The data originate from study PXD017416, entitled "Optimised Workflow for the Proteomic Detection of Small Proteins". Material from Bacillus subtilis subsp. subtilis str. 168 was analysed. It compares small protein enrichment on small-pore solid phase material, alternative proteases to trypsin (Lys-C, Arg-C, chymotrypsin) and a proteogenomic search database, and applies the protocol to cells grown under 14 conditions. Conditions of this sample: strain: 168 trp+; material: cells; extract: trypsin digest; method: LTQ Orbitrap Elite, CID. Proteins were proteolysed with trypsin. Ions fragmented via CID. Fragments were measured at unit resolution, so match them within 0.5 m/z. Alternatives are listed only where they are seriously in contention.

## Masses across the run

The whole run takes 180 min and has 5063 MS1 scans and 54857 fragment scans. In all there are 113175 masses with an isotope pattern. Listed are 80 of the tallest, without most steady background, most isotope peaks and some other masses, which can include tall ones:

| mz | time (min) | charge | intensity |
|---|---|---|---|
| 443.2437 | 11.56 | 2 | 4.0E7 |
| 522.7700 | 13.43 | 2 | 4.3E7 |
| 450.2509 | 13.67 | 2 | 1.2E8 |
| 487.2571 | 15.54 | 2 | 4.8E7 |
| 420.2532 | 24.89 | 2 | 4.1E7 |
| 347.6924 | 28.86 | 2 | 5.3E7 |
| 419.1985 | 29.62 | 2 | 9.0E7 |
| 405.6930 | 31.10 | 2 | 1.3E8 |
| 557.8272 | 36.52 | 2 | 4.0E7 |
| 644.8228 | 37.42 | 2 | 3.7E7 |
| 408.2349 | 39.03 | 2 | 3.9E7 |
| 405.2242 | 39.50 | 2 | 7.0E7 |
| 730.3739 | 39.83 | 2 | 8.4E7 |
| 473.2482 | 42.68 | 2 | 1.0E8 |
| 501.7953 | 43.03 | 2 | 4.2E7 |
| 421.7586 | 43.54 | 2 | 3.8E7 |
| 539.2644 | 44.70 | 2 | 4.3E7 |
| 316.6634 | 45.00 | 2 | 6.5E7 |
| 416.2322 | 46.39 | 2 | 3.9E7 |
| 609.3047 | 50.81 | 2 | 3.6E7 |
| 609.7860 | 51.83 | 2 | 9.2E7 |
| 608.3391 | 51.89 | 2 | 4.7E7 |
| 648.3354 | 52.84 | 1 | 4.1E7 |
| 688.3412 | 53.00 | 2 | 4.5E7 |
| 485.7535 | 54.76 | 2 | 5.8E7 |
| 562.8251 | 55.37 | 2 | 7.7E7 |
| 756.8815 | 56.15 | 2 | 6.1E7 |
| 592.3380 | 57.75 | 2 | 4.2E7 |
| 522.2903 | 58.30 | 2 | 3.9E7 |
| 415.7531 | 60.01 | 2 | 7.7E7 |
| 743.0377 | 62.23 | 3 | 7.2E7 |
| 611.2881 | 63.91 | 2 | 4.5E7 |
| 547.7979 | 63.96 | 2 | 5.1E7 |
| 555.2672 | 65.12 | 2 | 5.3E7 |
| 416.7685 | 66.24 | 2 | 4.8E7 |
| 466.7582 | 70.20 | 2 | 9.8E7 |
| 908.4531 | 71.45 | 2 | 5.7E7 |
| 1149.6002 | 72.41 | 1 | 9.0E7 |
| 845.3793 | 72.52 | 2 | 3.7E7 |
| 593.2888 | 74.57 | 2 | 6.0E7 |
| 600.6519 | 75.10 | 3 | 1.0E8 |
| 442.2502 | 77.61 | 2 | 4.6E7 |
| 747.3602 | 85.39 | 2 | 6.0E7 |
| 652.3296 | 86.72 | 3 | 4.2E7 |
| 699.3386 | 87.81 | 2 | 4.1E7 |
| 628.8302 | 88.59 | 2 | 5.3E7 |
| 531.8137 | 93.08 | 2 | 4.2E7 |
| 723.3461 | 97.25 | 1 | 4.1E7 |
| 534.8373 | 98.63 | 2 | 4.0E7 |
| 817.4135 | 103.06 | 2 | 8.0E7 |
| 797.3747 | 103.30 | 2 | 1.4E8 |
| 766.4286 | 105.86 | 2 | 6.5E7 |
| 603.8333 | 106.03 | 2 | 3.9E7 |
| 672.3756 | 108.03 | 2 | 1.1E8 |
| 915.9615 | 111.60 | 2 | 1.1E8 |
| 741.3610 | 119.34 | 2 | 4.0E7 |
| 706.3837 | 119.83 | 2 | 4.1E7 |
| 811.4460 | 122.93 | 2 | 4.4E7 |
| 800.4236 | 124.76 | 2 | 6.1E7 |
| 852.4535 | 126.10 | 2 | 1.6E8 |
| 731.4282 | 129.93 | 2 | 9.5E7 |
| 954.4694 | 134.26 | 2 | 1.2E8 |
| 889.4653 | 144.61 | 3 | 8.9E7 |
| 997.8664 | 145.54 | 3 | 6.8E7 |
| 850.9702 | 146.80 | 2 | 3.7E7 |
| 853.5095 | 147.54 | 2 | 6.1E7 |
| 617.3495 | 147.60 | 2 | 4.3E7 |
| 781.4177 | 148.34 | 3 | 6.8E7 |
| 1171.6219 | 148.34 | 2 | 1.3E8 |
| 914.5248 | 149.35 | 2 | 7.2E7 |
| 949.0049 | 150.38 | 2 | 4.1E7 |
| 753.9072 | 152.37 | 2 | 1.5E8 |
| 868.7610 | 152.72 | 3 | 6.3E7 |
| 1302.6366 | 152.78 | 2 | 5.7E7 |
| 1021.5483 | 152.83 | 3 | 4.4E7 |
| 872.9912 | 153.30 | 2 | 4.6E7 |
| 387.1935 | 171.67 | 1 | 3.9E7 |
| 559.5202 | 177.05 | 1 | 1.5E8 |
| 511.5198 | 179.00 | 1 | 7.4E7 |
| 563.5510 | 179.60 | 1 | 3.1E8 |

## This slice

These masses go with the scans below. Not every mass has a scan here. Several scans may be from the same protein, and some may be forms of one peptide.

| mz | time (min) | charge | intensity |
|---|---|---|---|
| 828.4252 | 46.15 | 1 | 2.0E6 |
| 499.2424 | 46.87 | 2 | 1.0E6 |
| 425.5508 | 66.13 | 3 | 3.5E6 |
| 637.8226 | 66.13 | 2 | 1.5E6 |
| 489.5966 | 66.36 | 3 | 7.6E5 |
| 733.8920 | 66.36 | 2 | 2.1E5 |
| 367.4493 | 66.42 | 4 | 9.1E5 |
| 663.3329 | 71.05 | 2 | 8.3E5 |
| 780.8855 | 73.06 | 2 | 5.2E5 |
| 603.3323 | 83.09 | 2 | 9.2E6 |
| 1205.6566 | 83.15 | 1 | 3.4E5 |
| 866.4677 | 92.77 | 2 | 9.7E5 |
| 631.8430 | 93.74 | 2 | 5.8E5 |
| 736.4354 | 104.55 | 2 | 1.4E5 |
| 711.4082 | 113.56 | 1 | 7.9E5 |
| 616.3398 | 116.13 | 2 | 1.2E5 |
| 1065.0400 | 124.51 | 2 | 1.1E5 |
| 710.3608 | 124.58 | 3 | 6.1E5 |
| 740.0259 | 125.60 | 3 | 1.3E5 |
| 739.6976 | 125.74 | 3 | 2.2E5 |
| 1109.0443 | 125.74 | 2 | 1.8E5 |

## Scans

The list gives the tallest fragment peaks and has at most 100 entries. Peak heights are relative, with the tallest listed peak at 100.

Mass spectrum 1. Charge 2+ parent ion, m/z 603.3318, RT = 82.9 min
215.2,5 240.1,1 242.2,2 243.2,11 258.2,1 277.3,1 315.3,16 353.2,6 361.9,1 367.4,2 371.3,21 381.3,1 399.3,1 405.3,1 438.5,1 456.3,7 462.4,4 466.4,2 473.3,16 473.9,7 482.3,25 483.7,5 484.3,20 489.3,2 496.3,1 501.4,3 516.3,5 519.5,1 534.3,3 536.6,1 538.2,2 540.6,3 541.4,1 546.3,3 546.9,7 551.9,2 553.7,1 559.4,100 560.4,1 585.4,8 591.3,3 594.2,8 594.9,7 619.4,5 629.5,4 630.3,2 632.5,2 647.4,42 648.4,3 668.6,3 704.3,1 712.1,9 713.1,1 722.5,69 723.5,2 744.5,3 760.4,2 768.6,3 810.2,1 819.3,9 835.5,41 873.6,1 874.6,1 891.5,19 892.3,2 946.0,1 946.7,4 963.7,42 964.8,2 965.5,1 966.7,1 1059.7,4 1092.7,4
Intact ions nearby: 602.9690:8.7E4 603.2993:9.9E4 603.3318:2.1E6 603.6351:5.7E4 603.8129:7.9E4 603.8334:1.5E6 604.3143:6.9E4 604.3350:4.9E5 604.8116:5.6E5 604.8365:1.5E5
Assignments:
| m/z | ion |
|---|---|
| 215.2 | a2 |
| 243.2 | b2 |
| 315.3 | y3 |
| 353.2 | b3-H2O |
| 371.3 | b3 |
| 456.3 | a4 |
| 462.4 | y4 |
| 482.3 | y8^2 |
| 484.3 | b4 |
| 546.9 | y9^2 |
| 559.4 | y5 |
| 560.4 | y5 isotope |
| 619.4 | a5 |
| 629.5 | b5-H2O |
| 647.4 | b5 |
| 648.4 | b5 isotope |
| 722.5 | y6 |
| 723.5 | y6 isotope |
| 744.5 | b6 |
| 835.5 | y7 |
| 891.5 | b7 |
| 963.7 | y8 |
| 964.8 | y8 isotope |
| 1059.7 | b9 |
| 1092.7 | y9 |
Call: IEQLYPFPAK
Estimated probability: 0.99
Next best: n/a
Source protein: 2-oxoglutarate dehydrogenase E1 component (odhA, P23129)

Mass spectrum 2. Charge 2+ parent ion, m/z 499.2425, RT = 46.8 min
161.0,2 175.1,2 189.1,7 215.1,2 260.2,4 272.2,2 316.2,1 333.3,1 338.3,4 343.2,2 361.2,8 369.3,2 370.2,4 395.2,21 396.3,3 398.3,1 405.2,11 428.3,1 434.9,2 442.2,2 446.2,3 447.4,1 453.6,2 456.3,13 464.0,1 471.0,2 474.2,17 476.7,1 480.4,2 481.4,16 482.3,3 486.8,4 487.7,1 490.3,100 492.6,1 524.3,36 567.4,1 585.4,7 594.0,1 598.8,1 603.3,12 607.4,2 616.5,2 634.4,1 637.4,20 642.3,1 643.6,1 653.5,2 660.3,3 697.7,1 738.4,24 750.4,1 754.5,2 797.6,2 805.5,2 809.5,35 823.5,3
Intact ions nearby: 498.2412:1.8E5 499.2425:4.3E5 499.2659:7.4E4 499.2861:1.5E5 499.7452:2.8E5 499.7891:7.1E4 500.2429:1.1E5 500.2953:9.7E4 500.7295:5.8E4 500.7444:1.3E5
Assignments:
| m/z | ion |
|---|---|
| 161.0 | a2 |
| 175.1 | y1 |
| 189.1 | b2 |
| 260.2 | b3 |
| 338.3 | y2 |
| 361.2 | b4 |
| 395.2 | y3 |
| 396.3 | y3 isotope |
| 405.2 | y7^2 |
| 446.2 | a5 |
| 456.3 | b5-H2O |
| 474.2 | b5 |
| 490.3 | precursor-H2O^2 |
| 524.3 | y4 |
| 585.4 | b6-H2O |
| 603.3 | b6 |
| 637.4 | y5 |
| 660.3 | b7 |
| 738.4 | y6 |
| 809.5 | y7 |
| 823.5 | b8 |
Call: GMATLEGYR
Estimated probability: 0.99
Next best: n/a
Source protein: Uncharacterized N-acetyltransferase YitI (yitI, O06744)

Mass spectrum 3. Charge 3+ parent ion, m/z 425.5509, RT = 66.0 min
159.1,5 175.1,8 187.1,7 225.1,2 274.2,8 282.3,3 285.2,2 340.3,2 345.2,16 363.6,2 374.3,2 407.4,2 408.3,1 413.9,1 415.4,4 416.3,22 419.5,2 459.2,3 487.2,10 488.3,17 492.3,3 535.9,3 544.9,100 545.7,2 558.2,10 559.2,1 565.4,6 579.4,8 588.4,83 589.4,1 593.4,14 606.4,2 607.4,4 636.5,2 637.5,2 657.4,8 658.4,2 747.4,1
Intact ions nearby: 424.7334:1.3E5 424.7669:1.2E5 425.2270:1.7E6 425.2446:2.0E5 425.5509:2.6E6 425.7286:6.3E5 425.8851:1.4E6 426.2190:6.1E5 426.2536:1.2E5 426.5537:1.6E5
Assignments:
| m/z | ion |
|---|---|
| 159.1 | a2 |
| 187.1 | b2 |
| 282.3 | b3-H2O |
| 374.3 | y6^2 |
| 415.4 | b4 |
| 488.3 | y8^2 |
| 535.9 | y9-H2O^2 |
| 544.9 | y9^2 |
| 579.4 | y10-H2O^2 |
| 588.4 | y10^2 |
| 747.4 | y6 |
Call: VSIDISDHFNK
Estimated probability: 0.99
Next best: n/a
Source protein: 2-oxoglutarate dehydrogenase E1 component (odhA, P23129)

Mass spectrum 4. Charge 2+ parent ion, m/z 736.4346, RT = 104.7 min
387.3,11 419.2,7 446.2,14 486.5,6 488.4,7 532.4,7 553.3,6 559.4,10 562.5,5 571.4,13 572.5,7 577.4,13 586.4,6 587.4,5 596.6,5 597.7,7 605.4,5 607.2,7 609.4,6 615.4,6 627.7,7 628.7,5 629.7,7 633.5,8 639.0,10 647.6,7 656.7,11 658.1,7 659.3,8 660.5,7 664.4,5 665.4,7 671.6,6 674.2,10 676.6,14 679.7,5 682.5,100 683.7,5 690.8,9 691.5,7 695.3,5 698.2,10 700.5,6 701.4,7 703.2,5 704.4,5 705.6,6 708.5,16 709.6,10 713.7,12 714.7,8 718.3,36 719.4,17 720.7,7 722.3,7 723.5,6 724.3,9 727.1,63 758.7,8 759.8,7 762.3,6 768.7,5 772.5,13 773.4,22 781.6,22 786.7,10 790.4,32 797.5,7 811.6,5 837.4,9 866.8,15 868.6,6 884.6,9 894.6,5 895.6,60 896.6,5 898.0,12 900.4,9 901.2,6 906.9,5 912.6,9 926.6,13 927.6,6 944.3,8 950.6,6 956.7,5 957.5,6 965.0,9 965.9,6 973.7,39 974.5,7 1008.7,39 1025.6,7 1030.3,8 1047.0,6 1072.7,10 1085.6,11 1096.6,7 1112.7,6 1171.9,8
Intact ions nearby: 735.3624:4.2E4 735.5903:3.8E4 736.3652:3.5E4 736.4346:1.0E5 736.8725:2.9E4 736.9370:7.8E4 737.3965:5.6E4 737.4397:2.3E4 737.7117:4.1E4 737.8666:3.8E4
Assignments:
| m/z | ion |
|---|---|
| 387.3 | y3 |
| 446.2 | b5-H2O |
| 486.5 | y4 |
| 559.4 | b6-H2O |
| 577.4 | b6 |
| 664.4 | y6-H2O |
| 674.2 | b7-NH3 |
| 682.5 | y6 |
| 683.7 | y6 isotope |
| 727.1 | precursor-H2O^2 |
| 772.5 | b8-H2O |
| 773.4 | b8-NH3 |
| 781.6 | y7 |
| 790.4 | b8 |
| 895.6 | y8 |
| 896.6 | y8 isotope |
| 1008.7 | y9 |
| 1085.6 | b11 |
Call: AAASYLNVPVVIVR
Estimated probability: 0.99
Next best: n/a
Source protein: Purine biosynthesis transcriptional repressor PurR (purR, P37551)

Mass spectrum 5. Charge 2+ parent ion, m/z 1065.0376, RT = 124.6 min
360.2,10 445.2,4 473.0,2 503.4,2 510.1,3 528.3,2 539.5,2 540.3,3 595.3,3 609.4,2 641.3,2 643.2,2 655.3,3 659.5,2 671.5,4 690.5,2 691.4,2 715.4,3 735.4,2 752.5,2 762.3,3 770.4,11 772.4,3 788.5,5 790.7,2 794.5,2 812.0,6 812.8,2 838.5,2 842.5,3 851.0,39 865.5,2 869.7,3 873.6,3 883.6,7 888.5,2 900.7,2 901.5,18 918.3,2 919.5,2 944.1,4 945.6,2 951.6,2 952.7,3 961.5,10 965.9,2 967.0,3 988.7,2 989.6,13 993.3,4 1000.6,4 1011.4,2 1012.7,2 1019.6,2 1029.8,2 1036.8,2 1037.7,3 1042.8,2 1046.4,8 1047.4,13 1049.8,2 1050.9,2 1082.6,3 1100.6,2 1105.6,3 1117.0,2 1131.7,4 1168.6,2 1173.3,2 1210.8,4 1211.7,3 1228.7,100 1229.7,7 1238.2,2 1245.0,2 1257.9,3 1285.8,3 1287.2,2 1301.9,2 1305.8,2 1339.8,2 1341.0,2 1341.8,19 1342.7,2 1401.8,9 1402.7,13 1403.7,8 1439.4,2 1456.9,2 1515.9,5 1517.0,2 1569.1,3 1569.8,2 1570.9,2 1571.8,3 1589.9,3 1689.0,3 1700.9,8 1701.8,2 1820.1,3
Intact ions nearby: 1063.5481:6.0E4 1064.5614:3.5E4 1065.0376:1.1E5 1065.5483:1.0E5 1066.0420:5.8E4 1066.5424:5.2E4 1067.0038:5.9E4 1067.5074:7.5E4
Assignments:
| m/z | ion |
|---|---|
| 540.3 | y4 |
| 655.3 | b6-H2O |
| 671.5 | y12^2 |
| 770.4 | b7-H2O |
| 772.4 | y6-H2O |
| 788.5 | b7 |
| 790.7 | y6 |
| 851.0 | y15^2 |
| 873.6 | a8 |
| 883.6 | b8-H2O |
| 901.5 | b8 |
| 944.1 | y17^2 |
| 961.5 | y8 |
| 1000.6 | y18^2 |
| 1037.7 | b10-H2O |
| 1131.7 | y10 |
| 1168.6 | b11 |
| 1228.7 | y11 |
| 1229.7 | y11 isotope |
| 1339.8 | b13 |
| 1341.8 | y12 |
| 1342.7 | y12 isotope |
| 1456.9 | y13 |
| 1571.8 | b15-H2O |
| 1589.9 | b15 |
| 1689.0 | b16 |
| 1700.9 | y15 |
| 1701.8 | y15 isotope |
| 1820.1 | b17 |
Call: ELGEPFDIPGIGNHIVMYK
Estimated probability: 0.99
Next best: n/a
Source protein: Uncharacterized N-acetyltransferase YitI (yitI, O06744)

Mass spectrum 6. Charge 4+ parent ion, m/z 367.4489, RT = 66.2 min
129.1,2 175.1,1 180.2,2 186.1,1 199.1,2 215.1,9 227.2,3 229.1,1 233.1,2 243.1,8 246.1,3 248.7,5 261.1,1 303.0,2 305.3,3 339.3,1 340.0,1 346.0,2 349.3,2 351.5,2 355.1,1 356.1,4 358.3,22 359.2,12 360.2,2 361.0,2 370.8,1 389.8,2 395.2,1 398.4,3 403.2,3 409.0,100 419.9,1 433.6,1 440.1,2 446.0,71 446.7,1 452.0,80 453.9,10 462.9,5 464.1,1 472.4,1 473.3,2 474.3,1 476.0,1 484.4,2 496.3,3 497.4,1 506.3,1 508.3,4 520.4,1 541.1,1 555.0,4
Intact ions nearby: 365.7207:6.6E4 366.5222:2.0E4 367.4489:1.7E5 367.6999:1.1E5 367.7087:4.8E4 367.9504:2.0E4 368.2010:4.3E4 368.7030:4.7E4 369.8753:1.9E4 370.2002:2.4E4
Assignments:
| m/z | ion |
|---|---|
| 215.1 | a2 |
| 243.1 | b2 |
| 246.1 | y2 |
| 248.7 | y4^2 |
| 305.3 | y5^2 |
| 358.3 | b3 |
| 359.2 | y3 |
| 360.2 | y3 isotope |
| 398.4 | y6^2 |
| 409.0 | y10^3 |
| 452.0 | y11^3 |
| 453.9 | y7-H2O^2 |
| 462.9 | y7^2 |
| 496.3 | y4 |
| 497.4 | y4 isotope |
| 555.0 | b9^2 |
Call: LEDGKEWLHIAR
Estimated probability: 0.99
Next best: n/a
Source protein: 2-oxoglutarate dehydrogenase E1 component (odhA, P23129)

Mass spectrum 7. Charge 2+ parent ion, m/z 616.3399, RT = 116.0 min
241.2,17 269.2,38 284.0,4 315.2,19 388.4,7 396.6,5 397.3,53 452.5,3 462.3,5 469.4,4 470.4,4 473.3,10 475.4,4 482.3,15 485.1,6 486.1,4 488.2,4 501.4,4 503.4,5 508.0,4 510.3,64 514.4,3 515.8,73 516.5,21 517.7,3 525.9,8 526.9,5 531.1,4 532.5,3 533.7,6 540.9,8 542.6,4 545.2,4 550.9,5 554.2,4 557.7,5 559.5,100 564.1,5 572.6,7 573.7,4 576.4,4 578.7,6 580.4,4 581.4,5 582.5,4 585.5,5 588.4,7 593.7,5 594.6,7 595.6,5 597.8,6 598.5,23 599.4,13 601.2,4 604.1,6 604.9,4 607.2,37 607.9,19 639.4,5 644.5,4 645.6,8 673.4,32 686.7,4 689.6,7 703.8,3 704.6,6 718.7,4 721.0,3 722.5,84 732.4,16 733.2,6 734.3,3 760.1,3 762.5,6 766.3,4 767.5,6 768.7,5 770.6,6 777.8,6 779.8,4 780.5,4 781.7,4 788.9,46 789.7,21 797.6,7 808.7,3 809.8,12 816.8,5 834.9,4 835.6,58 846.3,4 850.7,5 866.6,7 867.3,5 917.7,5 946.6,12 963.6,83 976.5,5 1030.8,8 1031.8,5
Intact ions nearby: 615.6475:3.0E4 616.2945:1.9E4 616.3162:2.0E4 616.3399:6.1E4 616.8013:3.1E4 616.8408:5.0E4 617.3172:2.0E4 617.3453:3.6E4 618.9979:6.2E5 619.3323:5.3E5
Against scan 1, this peptide measures about 26.02 Da heavier. The peaks in common include that scan's y3, y4, y5, y6, y7 and y8. Shifted by that mass: that scan's b2 to 269.2, b3 to 397.3, b4 to 510.3, b5 to 673.4.
Assignments:
| m/z | ion |
|---|---|
| 241.2 | a2 |
| 269.2 | b2 |
| 315.2 | y3 |
| 397.3 | b3 |
| 462.3 | y4 |
| 482.3 | a4 or y8^2 |
| 510.3 | b4 |
| 559.5 | y5 |
| 607.2 | precursor-H2O^2 |
| 673.4 | b5 |
| 722.5 | y6 |
| 835.6 | y7 |
| 946.6 | y8-NH3 |
| 963.6 | y8 |
Call: [Delta:H(2)C(2)]-IEQLYPFPAK
Estimated probability: 0.85
Next best: n/a
Source protein: 2-oxoglutarate dehydrogenase E1 component (odhA, P23129)

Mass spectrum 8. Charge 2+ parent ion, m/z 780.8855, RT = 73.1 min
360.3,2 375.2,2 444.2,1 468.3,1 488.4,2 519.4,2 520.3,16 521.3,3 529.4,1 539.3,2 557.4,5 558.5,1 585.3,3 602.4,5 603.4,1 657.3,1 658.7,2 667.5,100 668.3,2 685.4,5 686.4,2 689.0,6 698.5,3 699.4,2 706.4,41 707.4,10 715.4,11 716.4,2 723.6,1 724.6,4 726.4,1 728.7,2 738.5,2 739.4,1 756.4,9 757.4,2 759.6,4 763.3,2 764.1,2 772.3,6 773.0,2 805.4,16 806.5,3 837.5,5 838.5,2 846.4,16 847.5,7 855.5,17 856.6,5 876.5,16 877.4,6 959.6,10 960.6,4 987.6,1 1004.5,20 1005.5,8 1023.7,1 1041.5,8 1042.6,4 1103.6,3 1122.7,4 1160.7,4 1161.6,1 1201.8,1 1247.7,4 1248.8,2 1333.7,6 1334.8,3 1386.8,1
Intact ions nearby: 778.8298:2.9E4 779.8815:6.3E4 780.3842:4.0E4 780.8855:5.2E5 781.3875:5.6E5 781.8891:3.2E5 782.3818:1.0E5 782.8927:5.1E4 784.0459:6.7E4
Assignments:
| m/z | ion |
|---|---|
| 360.3 | y3 |
| 520.3 | y4 |
| 521.3 | y4 isotope |
| 539.3 | b6-H2O |
| 557.4 | b6 |
| 558.5 | b6 isotope |
| 685.4 | b7 |
| 686.4 | b7 isotope |
| 689.0 | y12^2 |
| 706.4 | y5 |
| 707.4 | y5 isotope |
| 715.4 | y13-H2O^2 |
| 724.6 | y13^2 |
| 738.5 | b8-H2O |
| 756.4 | b8 |
| 757.4 | b8 isotope |
| 805.4 | y6 |
| 806.5 | y6 isotope |
| 837.5 | b9-H2O |
| 855.5 | b9 |
| 856.6 | b9 isotope |
| 876.5 | y7 |
| 877.4 | y7 isotope |
| 1004.5 | y8 |
| 1005.5 | y8 isotope |
| 1041.5 | b10 |
| 1042.6 | b10 isotope |
| 1103.6 | y9 |
| 1160.7 | y10 |
| 1161.6 | y10 isotope |
| 1247.7 | y11 |
| 1248.8 | y11 isotope |
Call: LAESGVQAVWC[Carbamidomethyl]NAR
Estimated probability: 0.99
Next best: n/a
Source protein: Uncharacterized N-acetyltransferase YitI (yitI, O06744)

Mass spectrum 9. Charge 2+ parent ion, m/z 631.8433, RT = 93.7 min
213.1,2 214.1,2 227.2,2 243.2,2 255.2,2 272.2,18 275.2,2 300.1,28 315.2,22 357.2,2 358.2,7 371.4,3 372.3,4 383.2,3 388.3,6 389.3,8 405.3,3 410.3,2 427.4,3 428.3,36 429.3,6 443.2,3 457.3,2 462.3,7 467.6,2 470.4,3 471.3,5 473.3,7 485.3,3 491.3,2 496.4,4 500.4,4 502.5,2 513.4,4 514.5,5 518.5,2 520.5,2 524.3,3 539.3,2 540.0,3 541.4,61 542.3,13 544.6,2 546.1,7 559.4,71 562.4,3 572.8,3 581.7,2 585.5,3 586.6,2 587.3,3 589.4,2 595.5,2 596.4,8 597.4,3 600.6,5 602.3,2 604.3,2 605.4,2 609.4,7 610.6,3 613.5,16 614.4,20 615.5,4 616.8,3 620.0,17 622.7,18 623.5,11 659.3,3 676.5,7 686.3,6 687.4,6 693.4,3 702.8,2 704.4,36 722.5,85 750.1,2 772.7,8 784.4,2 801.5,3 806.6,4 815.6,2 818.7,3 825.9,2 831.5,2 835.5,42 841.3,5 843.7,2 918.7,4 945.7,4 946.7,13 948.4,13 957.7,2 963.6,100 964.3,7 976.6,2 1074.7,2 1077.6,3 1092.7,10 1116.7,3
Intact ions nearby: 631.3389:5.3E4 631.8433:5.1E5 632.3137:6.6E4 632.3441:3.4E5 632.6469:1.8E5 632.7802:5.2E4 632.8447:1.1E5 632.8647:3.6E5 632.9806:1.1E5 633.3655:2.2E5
Compared with scan 1, the neutral mass is about 57.02 Da heavier. Recurring here: scan 1's y3, y4, y5, y6, y7, y8 and y9. Moved by the same mass: scan 1's b2 to 300.1, b3 to 428.3, b4 to 541.4, b5 to 704.4, b6 to 801.5.
Assignments:
| m/z | ion |
|---|---|
| 272.2 | a2 |
| 300.1 | b2 |
| 315.2 | y3 |
| 410.3 | b3-H2O |
| 428.3 | b3 |
| 429.3 | b3 isotope |
| 462.3 | y4 |
| 513.4 | a4 |
| 524.3 | b4-NH3 |
| 541.4 | b4 |
| 559.4 | y5 |
| 622.7 | precursor-H2O^2 |
| 676.5 | a5 |
| 686.3 | b5-H2O |
| 687.4 | b5-NH3 |
| 704.4 | b5 |
| 722.5 | y6 |
| 784.4 | b6-NH3 |
| 801.5 | b6 |
| 835.5 | y7 |
| 948.4 | b7 |
| 963.6 | y8 |
| 1092.7 | y9 |
| 1116.7 | b9 |
Call: [Carbamidomethyl]-IEQLYPFPAK
Estimated probability: 0.85
Next best: n/a
Source protein: 2-oxoglutarate dehydrogenase E1 component (odhA, P23129)

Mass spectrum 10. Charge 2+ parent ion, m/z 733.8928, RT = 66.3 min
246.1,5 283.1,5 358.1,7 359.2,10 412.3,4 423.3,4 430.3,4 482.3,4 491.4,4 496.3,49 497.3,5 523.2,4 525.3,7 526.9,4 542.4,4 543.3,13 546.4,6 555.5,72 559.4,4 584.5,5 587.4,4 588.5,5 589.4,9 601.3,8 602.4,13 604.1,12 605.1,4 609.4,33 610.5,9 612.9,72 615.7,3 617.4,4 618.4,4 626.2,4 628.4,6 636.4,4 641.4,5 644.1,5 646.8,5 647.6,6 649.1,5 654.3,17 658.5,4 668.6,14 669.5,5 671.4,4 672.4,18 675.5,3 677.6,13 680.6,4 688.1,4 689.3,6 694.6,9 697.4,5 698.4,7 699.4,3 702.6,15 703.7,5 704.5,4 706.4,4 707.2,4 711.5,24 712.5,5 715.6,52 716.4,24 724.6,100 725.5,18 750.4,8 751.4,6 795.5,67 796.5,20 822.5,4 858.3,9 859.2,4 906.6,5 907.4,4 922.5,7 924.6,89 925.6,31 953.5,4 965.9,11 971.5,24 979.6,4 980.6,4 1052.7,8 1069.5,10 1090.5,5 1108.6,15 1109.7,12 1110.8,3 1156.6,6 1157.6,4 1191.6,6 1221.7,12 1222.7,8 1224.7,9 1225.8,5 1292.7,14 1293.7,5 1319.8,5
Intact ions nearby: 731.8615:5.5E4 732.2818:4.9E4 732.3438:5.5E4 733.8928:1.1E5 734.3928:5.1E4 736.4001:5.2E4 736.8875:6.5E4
Same neutral mass as scan 6, in a different charge state and at about the same time. The peaks in common include scan 6's b3, y2, y3 and y4.
Assignments:
| m/z | ion |
|---|---|
| 246.1 | y2 |
| 358.1 | b3 |
| 359.2 | y3 |
| 496.3 | y4 |
| 497.3 | y4 isotope |
| 525.3 | b5-H2O |
| 526.9 | y8^2 |
| 543.3 | b5 |
| 555.5 | y9^2 |
| 604.1 | y10-H2O^2 |
| 609.4 | y5 |
| 610.5 | y5 isotope |
| 612.9 | y10^2 |
| 654.3 | b6-H2O |
| 668.6 | y11-H2O^2 |
| 672.4 | b6 |
| 677.6 | y11^2 |
| 724.6 | precursor-H2O^2 |
| 795.5 | y6 |
| 796.5 | y6 isotope |
| 858.3 | b7 |
| 859.2 | b7 isotope |
| 906.6 | y7-H2O |
| 924.6 | y7 |
| 925.6 | y7 isotope |
| 953.5 | b8-H2O |
| 971.5 | b8 |
| 1052.7 | y8 |
| 1090.5 | b9-H2O |
| 1108.6 | b9 |
| 1109.7 | y9 |
| 1110.8 | y9 isotope |
| 1221.7 | b10 |
| 1222.7 | b10 isotope |
| 1224.7 | y10 |
| 1225.8 | y10 isotope |
| 1292.7 | b11 |
| 1293.7 | b11 isotope |
Call: LEDGKEWLHIAR
Estimated probability: 0.99
Next best: n/a
Source protein: 2-oxoglutarate dehydrogenase E1 component (odhA, P23129)

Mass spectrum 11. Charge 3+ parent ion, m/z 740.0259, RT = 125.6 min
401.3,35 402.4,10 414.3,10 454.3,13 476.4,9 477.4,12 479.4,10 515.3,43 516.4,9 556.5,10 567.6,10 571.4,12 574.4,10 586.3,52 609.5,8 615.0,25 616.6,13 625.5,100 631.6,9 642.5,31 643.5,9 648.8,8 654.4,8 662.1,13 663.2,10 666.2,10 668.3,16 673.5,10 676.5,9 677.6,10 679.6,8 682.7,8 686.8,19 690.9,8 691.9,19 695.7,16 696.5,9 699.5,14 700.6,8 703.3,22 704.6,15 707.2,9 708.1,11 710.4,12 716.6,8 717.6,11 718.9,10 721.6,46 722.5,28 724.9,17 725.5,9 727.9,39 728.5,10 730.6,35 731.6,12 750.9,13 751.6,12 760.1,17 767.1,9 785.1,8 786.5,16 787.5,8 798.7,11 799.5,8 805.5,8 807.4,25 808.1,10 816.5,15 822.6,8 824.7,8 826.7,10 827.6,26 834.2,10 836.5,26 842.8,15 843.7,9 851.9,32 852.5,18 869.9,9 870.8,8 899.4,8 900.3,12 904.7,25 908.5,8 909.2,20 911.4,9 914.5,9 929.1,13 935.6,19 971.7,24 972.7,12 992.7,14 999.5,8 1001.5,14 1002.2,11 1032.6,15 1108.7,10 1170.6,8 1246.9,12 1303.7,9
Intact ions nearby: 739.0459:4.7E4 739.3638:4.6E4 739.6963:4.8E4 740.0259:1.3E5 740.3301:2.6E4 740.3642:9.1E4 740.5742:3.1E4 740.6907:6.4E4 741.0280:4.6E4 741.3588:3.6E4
Assignments:
| m/z | ion |
|---|---|
| 401.3 | y3 |
| 402.4 | y3 isotope |
| 515.3 | y4 |
| 516.4 | y4 isotope |
| 567.6 | b10^2 |
| 586.3 | y5 |
| 648.8 | y12-H2O^2 |
| 699.5 | y6 |
| 700.6 | y6 isotope |
| 786.5 | y7 |
| 787.5 | y7 isotope |
| 805.5 | b7 |
| 852.5 | b16^2 |
| 1032.6 | b9 |
| 1303.7 | b12 |
Call: QAEAEEFVQTLGQ[Deamidated]SLANPER
Estimated probability: 0.15
Next best: QAEAEEFVQ[Deamidated]TLGQSLANPER, probability 0.15
The doubt is over which residue is modified.
Source protein: Purine biosynthesis transcriptional repressor PurR (purR, P37551), if the peptide is right

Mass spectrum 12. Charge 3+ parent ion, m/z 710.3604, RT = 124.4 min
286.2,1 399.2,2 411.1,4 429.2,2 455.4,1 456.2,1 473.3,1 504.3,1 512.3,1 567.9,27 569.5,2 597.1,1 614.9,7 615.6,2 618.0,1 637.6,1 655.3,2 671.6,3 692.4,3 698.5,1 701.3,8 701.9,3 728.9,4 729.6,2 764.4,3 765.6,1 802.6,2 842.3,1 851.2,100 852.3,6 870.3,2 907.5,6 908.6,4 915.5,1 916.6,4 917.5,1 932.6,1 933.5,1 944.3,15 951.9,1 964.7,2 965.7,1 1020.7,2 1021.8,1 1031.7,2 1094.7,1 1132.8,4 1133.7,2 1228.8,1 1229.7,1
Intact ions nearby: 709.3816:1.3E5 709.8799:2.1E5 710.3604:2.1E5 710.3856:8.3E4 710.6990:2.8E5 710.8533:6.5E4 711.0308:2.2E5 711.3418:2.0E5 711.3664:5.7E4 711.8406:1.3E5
The same neutral mass as scan 5, at another charge and at about the same time. Recurring here: that scan's y12^2, y15^2 and y17^2.
Assignments:
| m/z | ion |
|---|---|
| 411.1 | b4-H2O |
| 567.9 | y15^3 |
| 614.9 | y11^2 |
| 671.6 | y12^2 |
| 728.9 | y13^2 |
| 802.6 | y14^2 |
| 851.2 | y15^2 |
| 944.3 | y17^2 |
Call: ELGEPFDIPGIGNHIVMYK
Estimated probability: 0.90
Next best: n/a
Source protein: Uncharacterized N-acetyltransferase YitI (yitI, O06744)

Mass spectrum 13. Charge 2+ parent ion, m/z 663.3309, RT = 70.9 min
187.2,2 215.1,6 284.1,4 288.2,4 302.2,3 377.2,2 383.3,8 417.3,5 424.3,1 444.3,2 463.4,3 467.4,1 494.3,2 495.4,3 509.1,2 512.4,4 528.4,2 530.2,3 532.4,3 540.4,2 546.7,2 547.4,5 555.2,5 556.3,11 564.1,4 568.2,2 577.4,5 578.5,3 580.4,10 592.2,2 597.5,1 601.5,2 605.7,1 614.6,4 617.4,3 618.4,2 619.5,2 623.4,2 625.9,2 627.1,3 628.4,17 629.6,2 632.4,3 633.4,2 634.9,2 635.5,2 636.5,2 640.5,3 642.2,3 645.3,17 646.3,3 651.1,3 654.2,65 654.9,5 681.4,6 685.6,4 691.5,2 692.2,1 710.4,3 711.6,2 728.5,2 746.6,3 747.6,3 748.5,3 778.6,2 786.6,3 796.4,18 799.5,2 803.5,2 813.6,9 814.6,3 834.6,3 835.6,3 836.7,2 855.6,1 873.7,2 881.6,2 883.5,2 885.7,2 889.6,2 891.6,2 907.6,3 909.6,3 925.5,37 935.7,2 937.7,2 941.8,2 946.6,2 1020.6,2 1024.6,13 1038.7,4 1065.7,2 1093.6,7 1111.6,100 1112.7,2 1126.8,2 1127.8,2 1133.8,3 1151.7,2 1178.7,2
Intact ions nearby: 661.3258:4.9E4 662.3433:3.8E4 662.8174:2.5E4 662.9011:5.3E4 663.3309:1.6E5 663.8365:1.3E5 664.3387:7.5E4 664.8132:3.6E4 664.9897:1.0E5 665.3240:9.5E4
Assignments:
| m/z | ion |
|---|---|
| 187.2 | a2 |
| 215.1 | b2 |
| 284.1 | b3-H2O |
| 288.2 | y2 |
| 302.2 | b3 |
| 383.3 | b4-H2O |
| 417.3 | y3 |
| 512.4 | b5-H2O |
| 556.3 | y9^2 |
| 580.4 | y4 |
| 617.4 | a6 |
| 628.4 | b6-NH3 |
| 629.6 | b6-NH3 isotope |
| 645.3 | b6 |
| 646.3 | b6 isotope |
| 654.2 | precursor-H2O^2 |
| 681.4 | y5 |
| 728.5 | b7-H2O |
| 746.6 | b7 |
| 796.4 | y6 |
| 909.6 | b8 |
| 925.5 | y7 |
| 1024.6 | y8 |
| 1038.7 | b9 |
| 1093.6 | y9-H2O |
| 1111.6 | y9 |
| 1112.7 | y9 isotope |
Call: TISVEDTYEIR
Estimated probability: 0.99
Next best: n/a
Source protein: Uncharacterized N-acetyltransferase YitI (yitI, O06744)

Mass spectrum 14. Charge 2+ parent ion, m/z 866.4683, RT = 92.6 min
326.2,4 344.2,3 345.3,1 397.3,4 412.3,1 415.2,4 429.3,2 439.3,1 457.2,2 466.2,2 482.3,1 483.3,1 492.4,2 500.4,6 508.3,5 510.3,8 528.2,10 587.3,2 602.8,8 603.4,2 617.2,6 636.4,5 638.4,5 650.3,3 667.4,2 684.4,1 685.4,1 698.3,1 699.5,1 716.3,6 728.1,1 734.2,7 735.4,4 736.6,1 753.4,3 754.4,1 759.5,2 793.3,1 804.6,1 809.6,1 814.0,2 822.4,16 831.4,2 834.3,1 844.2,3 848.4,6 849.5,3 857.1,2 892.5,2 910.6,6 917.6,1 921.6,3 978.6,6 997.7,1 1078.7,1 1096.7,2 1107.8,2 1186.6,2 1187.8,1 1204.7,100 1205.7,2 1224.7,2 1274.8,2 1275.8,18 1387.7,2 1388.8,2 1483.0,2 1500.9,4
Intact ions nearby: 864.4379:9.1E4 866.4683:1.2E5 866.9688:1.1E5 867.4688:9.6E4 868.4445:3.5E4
Assignments:
| m/z | ion |
|---|---|
| 326.2 | b3-H2O |
| 344.2 | b3 |
| 429.3 | a4 |
| 457.2 | b4 |
| 500.4 | a5 |
| 508.3 | y4 |
| 510.3 | b5-H2O |
| 528.2 | b5 |
| 602.8 | y11^2 |
| 636.4 | y5 |
| 638.4 | y12^2 |
| 822.4 | y7 |
| 892.5 | b9-H2O |
| 910.6 | b9 |
| 921.6 | y8 |
| 978.6 | y9 |
| 1186.6 | y11-H2O |
| 1187.8 | y11-H2O isotope |
| 1204.7 | y11 |
| 1205.7 | y11 isotope |
| 1224.7 | b12 |
| 1275.8 | y12 |
| 1387.7 | b13 |
Call: LTEIAPEGVSVQYIGR
Estimated probability: 0.99
Next best: n/a
Source protein: 2-oxoglutarate dehydrogenase E1 component (odhA, P23129)

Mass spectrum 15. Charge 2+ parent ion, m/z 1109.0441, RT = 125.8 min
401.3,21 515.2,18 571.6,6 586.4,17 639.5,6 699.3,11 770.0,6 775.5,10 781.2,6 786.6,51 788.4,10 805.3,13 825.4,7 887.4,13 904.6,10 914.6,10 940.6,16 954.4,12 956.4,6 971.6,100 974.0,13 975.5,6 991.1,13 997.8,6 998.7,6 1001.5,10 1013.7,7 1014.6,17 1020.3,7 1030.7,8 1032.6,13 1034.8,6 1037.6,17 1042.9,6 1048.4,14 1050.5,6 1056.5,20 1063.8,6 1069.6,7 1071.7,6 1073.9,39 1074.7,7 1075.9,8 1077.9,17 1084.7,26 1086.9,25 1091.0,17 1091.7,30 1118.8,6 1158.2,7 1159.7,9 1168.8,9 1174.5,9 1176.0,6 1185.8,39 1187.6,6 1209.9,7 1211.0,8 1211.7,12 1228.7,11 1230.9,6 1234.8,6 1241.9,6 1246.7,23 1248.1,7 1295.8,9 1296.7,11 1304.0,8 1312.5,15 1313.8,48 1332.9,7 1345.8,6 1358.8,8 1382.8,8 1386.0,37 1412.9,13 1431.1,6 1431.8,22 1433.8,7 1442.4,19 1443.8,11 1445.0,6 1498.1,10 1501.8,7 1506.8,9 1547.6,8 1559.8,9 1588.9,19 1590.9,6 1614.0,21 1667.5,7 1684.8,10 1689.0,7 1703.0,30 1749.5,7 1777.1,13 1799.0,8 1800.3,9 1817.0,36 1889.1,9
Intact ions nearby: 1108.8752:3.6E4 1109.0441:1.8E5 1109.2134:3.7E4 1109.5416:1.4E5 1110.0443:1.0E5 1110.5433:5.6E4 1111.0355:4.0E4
Assignments:
| m/z | ion |
|---|---|
| 401.3 | y3 |
| 515.2 | y4 |
| 586.4 | y5 |
| 699.3 | y6 |
| 786.6 | y7 |
| 788.4 | b7-NH3 |
| 805.3 | b7 |
| 887.4 | b8-NH3 |
| 904.6 | b8 |
| 914.6 | y8 |
| 971.6 | y9 |
| 1014.6 | b9-H2O |
| 1032.6 | b9 |
| 1084.7 | y10 |
| 1185.8 | y11 |
| 1228.7 | b11-H2O |
| 1246.7 | b11 |
| 1295.8 | y12-H2O |
| 1296.7 | y12-NH3 |
| 1313.8 | y12 |
| 1412.9 | y13 |
| 1431.8 | b13 |
| 1501.8 | b14-NH3 |
| 1559.8 | y14 |
| 1684.8 | b16-H2O |
| 1689.0 | y15 |
| 1703.0 | b16 |
| 1799.0 | b17-H2O |
| 1817.0 | b17 |
| 1889.1 | y17 |
Call: QAEAEEFVQTLGQSLANPER
Estimated probability: 0.98
Next best: n/a
Source protein: Purine biosynthesis transcriptional repressor PurR (purR, P37551)

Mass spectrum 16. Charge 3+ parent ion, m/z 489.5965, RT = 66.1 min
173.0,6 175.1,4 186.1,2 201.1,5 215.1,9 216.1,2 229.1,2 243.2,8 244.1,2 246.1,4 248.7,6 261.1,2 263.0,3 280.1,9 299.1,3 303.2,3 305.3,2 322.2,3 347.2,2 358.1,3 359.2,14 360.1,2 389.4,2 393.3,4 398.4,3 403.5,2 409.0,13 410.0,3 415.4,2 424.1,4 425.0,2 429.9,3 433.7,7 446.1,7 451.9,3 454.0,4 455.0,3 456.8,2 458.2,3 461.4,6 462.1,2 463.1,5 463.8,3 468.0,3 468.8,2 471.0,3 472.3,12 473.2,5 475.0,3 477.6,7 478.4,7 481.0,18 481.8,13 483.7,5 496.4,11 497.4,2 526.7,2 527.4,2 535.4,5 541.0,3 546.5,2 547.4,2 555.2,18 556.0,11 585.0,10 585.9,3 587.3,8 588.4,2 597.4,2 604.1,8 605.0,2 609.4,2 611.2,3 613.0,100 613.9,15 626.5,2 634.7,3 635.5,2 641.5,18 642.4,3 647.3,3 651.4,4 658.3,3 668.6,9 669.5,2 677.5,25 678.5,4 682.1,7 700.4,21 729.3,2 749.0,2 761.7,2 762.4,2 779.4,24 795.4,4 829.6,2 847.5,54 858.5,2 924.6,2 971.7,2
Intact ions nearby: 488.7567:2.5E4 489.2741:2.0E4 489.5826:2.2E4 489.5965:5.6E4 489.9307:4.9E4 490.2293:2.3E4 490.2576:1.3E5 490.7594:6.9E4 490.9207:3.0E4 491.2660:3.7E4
Same neutral mass as scan 6, at another charge and at about the same time. The peaks in common include scan 6's b2, b3, y2, y3, y4 and y10^3.
Assignments:
| m/z | ion |
|---|---|
| 175.1 | y1 |
| 215.1 | a2 |
| 243.2 | b2 |
| 246.1 | y2 |
| 358.1 | b3 |
| 359.2 | y3 |
| 360.1 | y3 isotope |
| 409.0 | y10^3 |
| 496.4 | y4 |
| 497.4 | y4 isotope |
| 555.2 | b9^2 or y9^2 |
| 609.4 | y5 |
| 613.0 | y10^2 |
| 668.6 | y11-H2O^2 |
| 677.5 | y11^2 |
| 795.4 | y6 |
Call: LEDGKEWLHIAR
Estimated probability: 0.99
Next best: n/a
Source protein: 2-oxoglutarate dehydrogenase E1 component (odhA, P23129)

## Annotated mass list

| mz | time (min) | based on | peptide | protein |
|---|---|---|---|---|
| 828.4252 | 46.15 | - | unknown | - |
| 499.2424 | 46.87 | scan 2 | GMATLEGYR | yitI |
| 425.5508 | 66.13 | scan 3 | VSIDISDHFNK | odhA |
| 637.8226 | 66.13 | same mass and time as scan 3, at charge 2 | VSIDISDHFNK | odhA |
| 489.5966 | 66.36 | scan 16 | LEDGKEWLHIAR | odhA |
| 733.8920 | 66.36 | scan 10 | LEDGKEWLHIAR | odhA |
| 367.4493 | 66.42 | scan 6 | LEDGKEWLHIAR | odhA |
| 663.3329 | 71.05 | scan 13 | TISVEDTYEIR | yitI |
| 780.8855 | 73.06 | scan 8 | LAESGVQAVWC[Carbamidomethyl]NAR | yitI |
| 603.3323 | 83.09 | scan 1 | IEQLYPFPAK | odhA |
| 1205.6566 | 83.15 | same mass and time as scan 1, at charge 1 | IEQLYPFPAK | odhA |
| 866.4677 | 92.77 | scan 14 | LTEIAPEGVSVQYIGR | odhA |
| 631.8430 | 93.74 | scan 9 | [Carbamidomethyl]-IEQLYPFPAK | odhA |
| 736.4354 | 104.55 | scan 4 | AAASYLNVPVVIVR | purR |
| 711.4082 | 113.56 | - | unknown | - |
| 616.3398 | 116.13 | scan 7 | [Delta:H(2)C(2)]-IEQLYPFPAK | odhA |
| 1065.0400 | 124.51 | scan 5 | ELGEPFDIPGIGNHIVMYK | yitI |
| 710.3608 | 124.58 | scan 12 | ELGEPFDIPGIGNHIVMYK | yitI |
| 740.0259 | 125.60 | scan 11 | QAEAEEFVQTLGQ[Deamidated]SLANPER (only a guess) | purR, if the peptide is right |
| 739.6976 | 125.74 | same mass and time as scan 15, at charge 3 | QAEAEEFVQTLGQSLANPER | purR |
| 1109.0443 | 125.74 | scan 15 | QAEAEEFVQTLGQSLANPER | purR |

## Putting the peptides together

- Scans 1, 3, 6, 7, 9, 10, 14 and 16: 4 peptides of 2-oxoglutarate dehydrogenase E1 component (odhA, P23129). These scans cover residues 832-864 and 899-914 of its 944 residues.
- Scans 2, 5, 8, 12 and 13: 4 peptides of Uncharacterized N-acetyltransferase YitI (yitI, O06744). These scans cover residues 6-16, 74-82, 98-111 and 125-143 of its 149 residues.
- Scans 4 and 15: 2 peptides of Purine biosynthesis transcriptional repressor PurR (purR, P37551). These scans cover residues 77-96 and 147-160 of its 285 residues. Scan 11 may belong here too.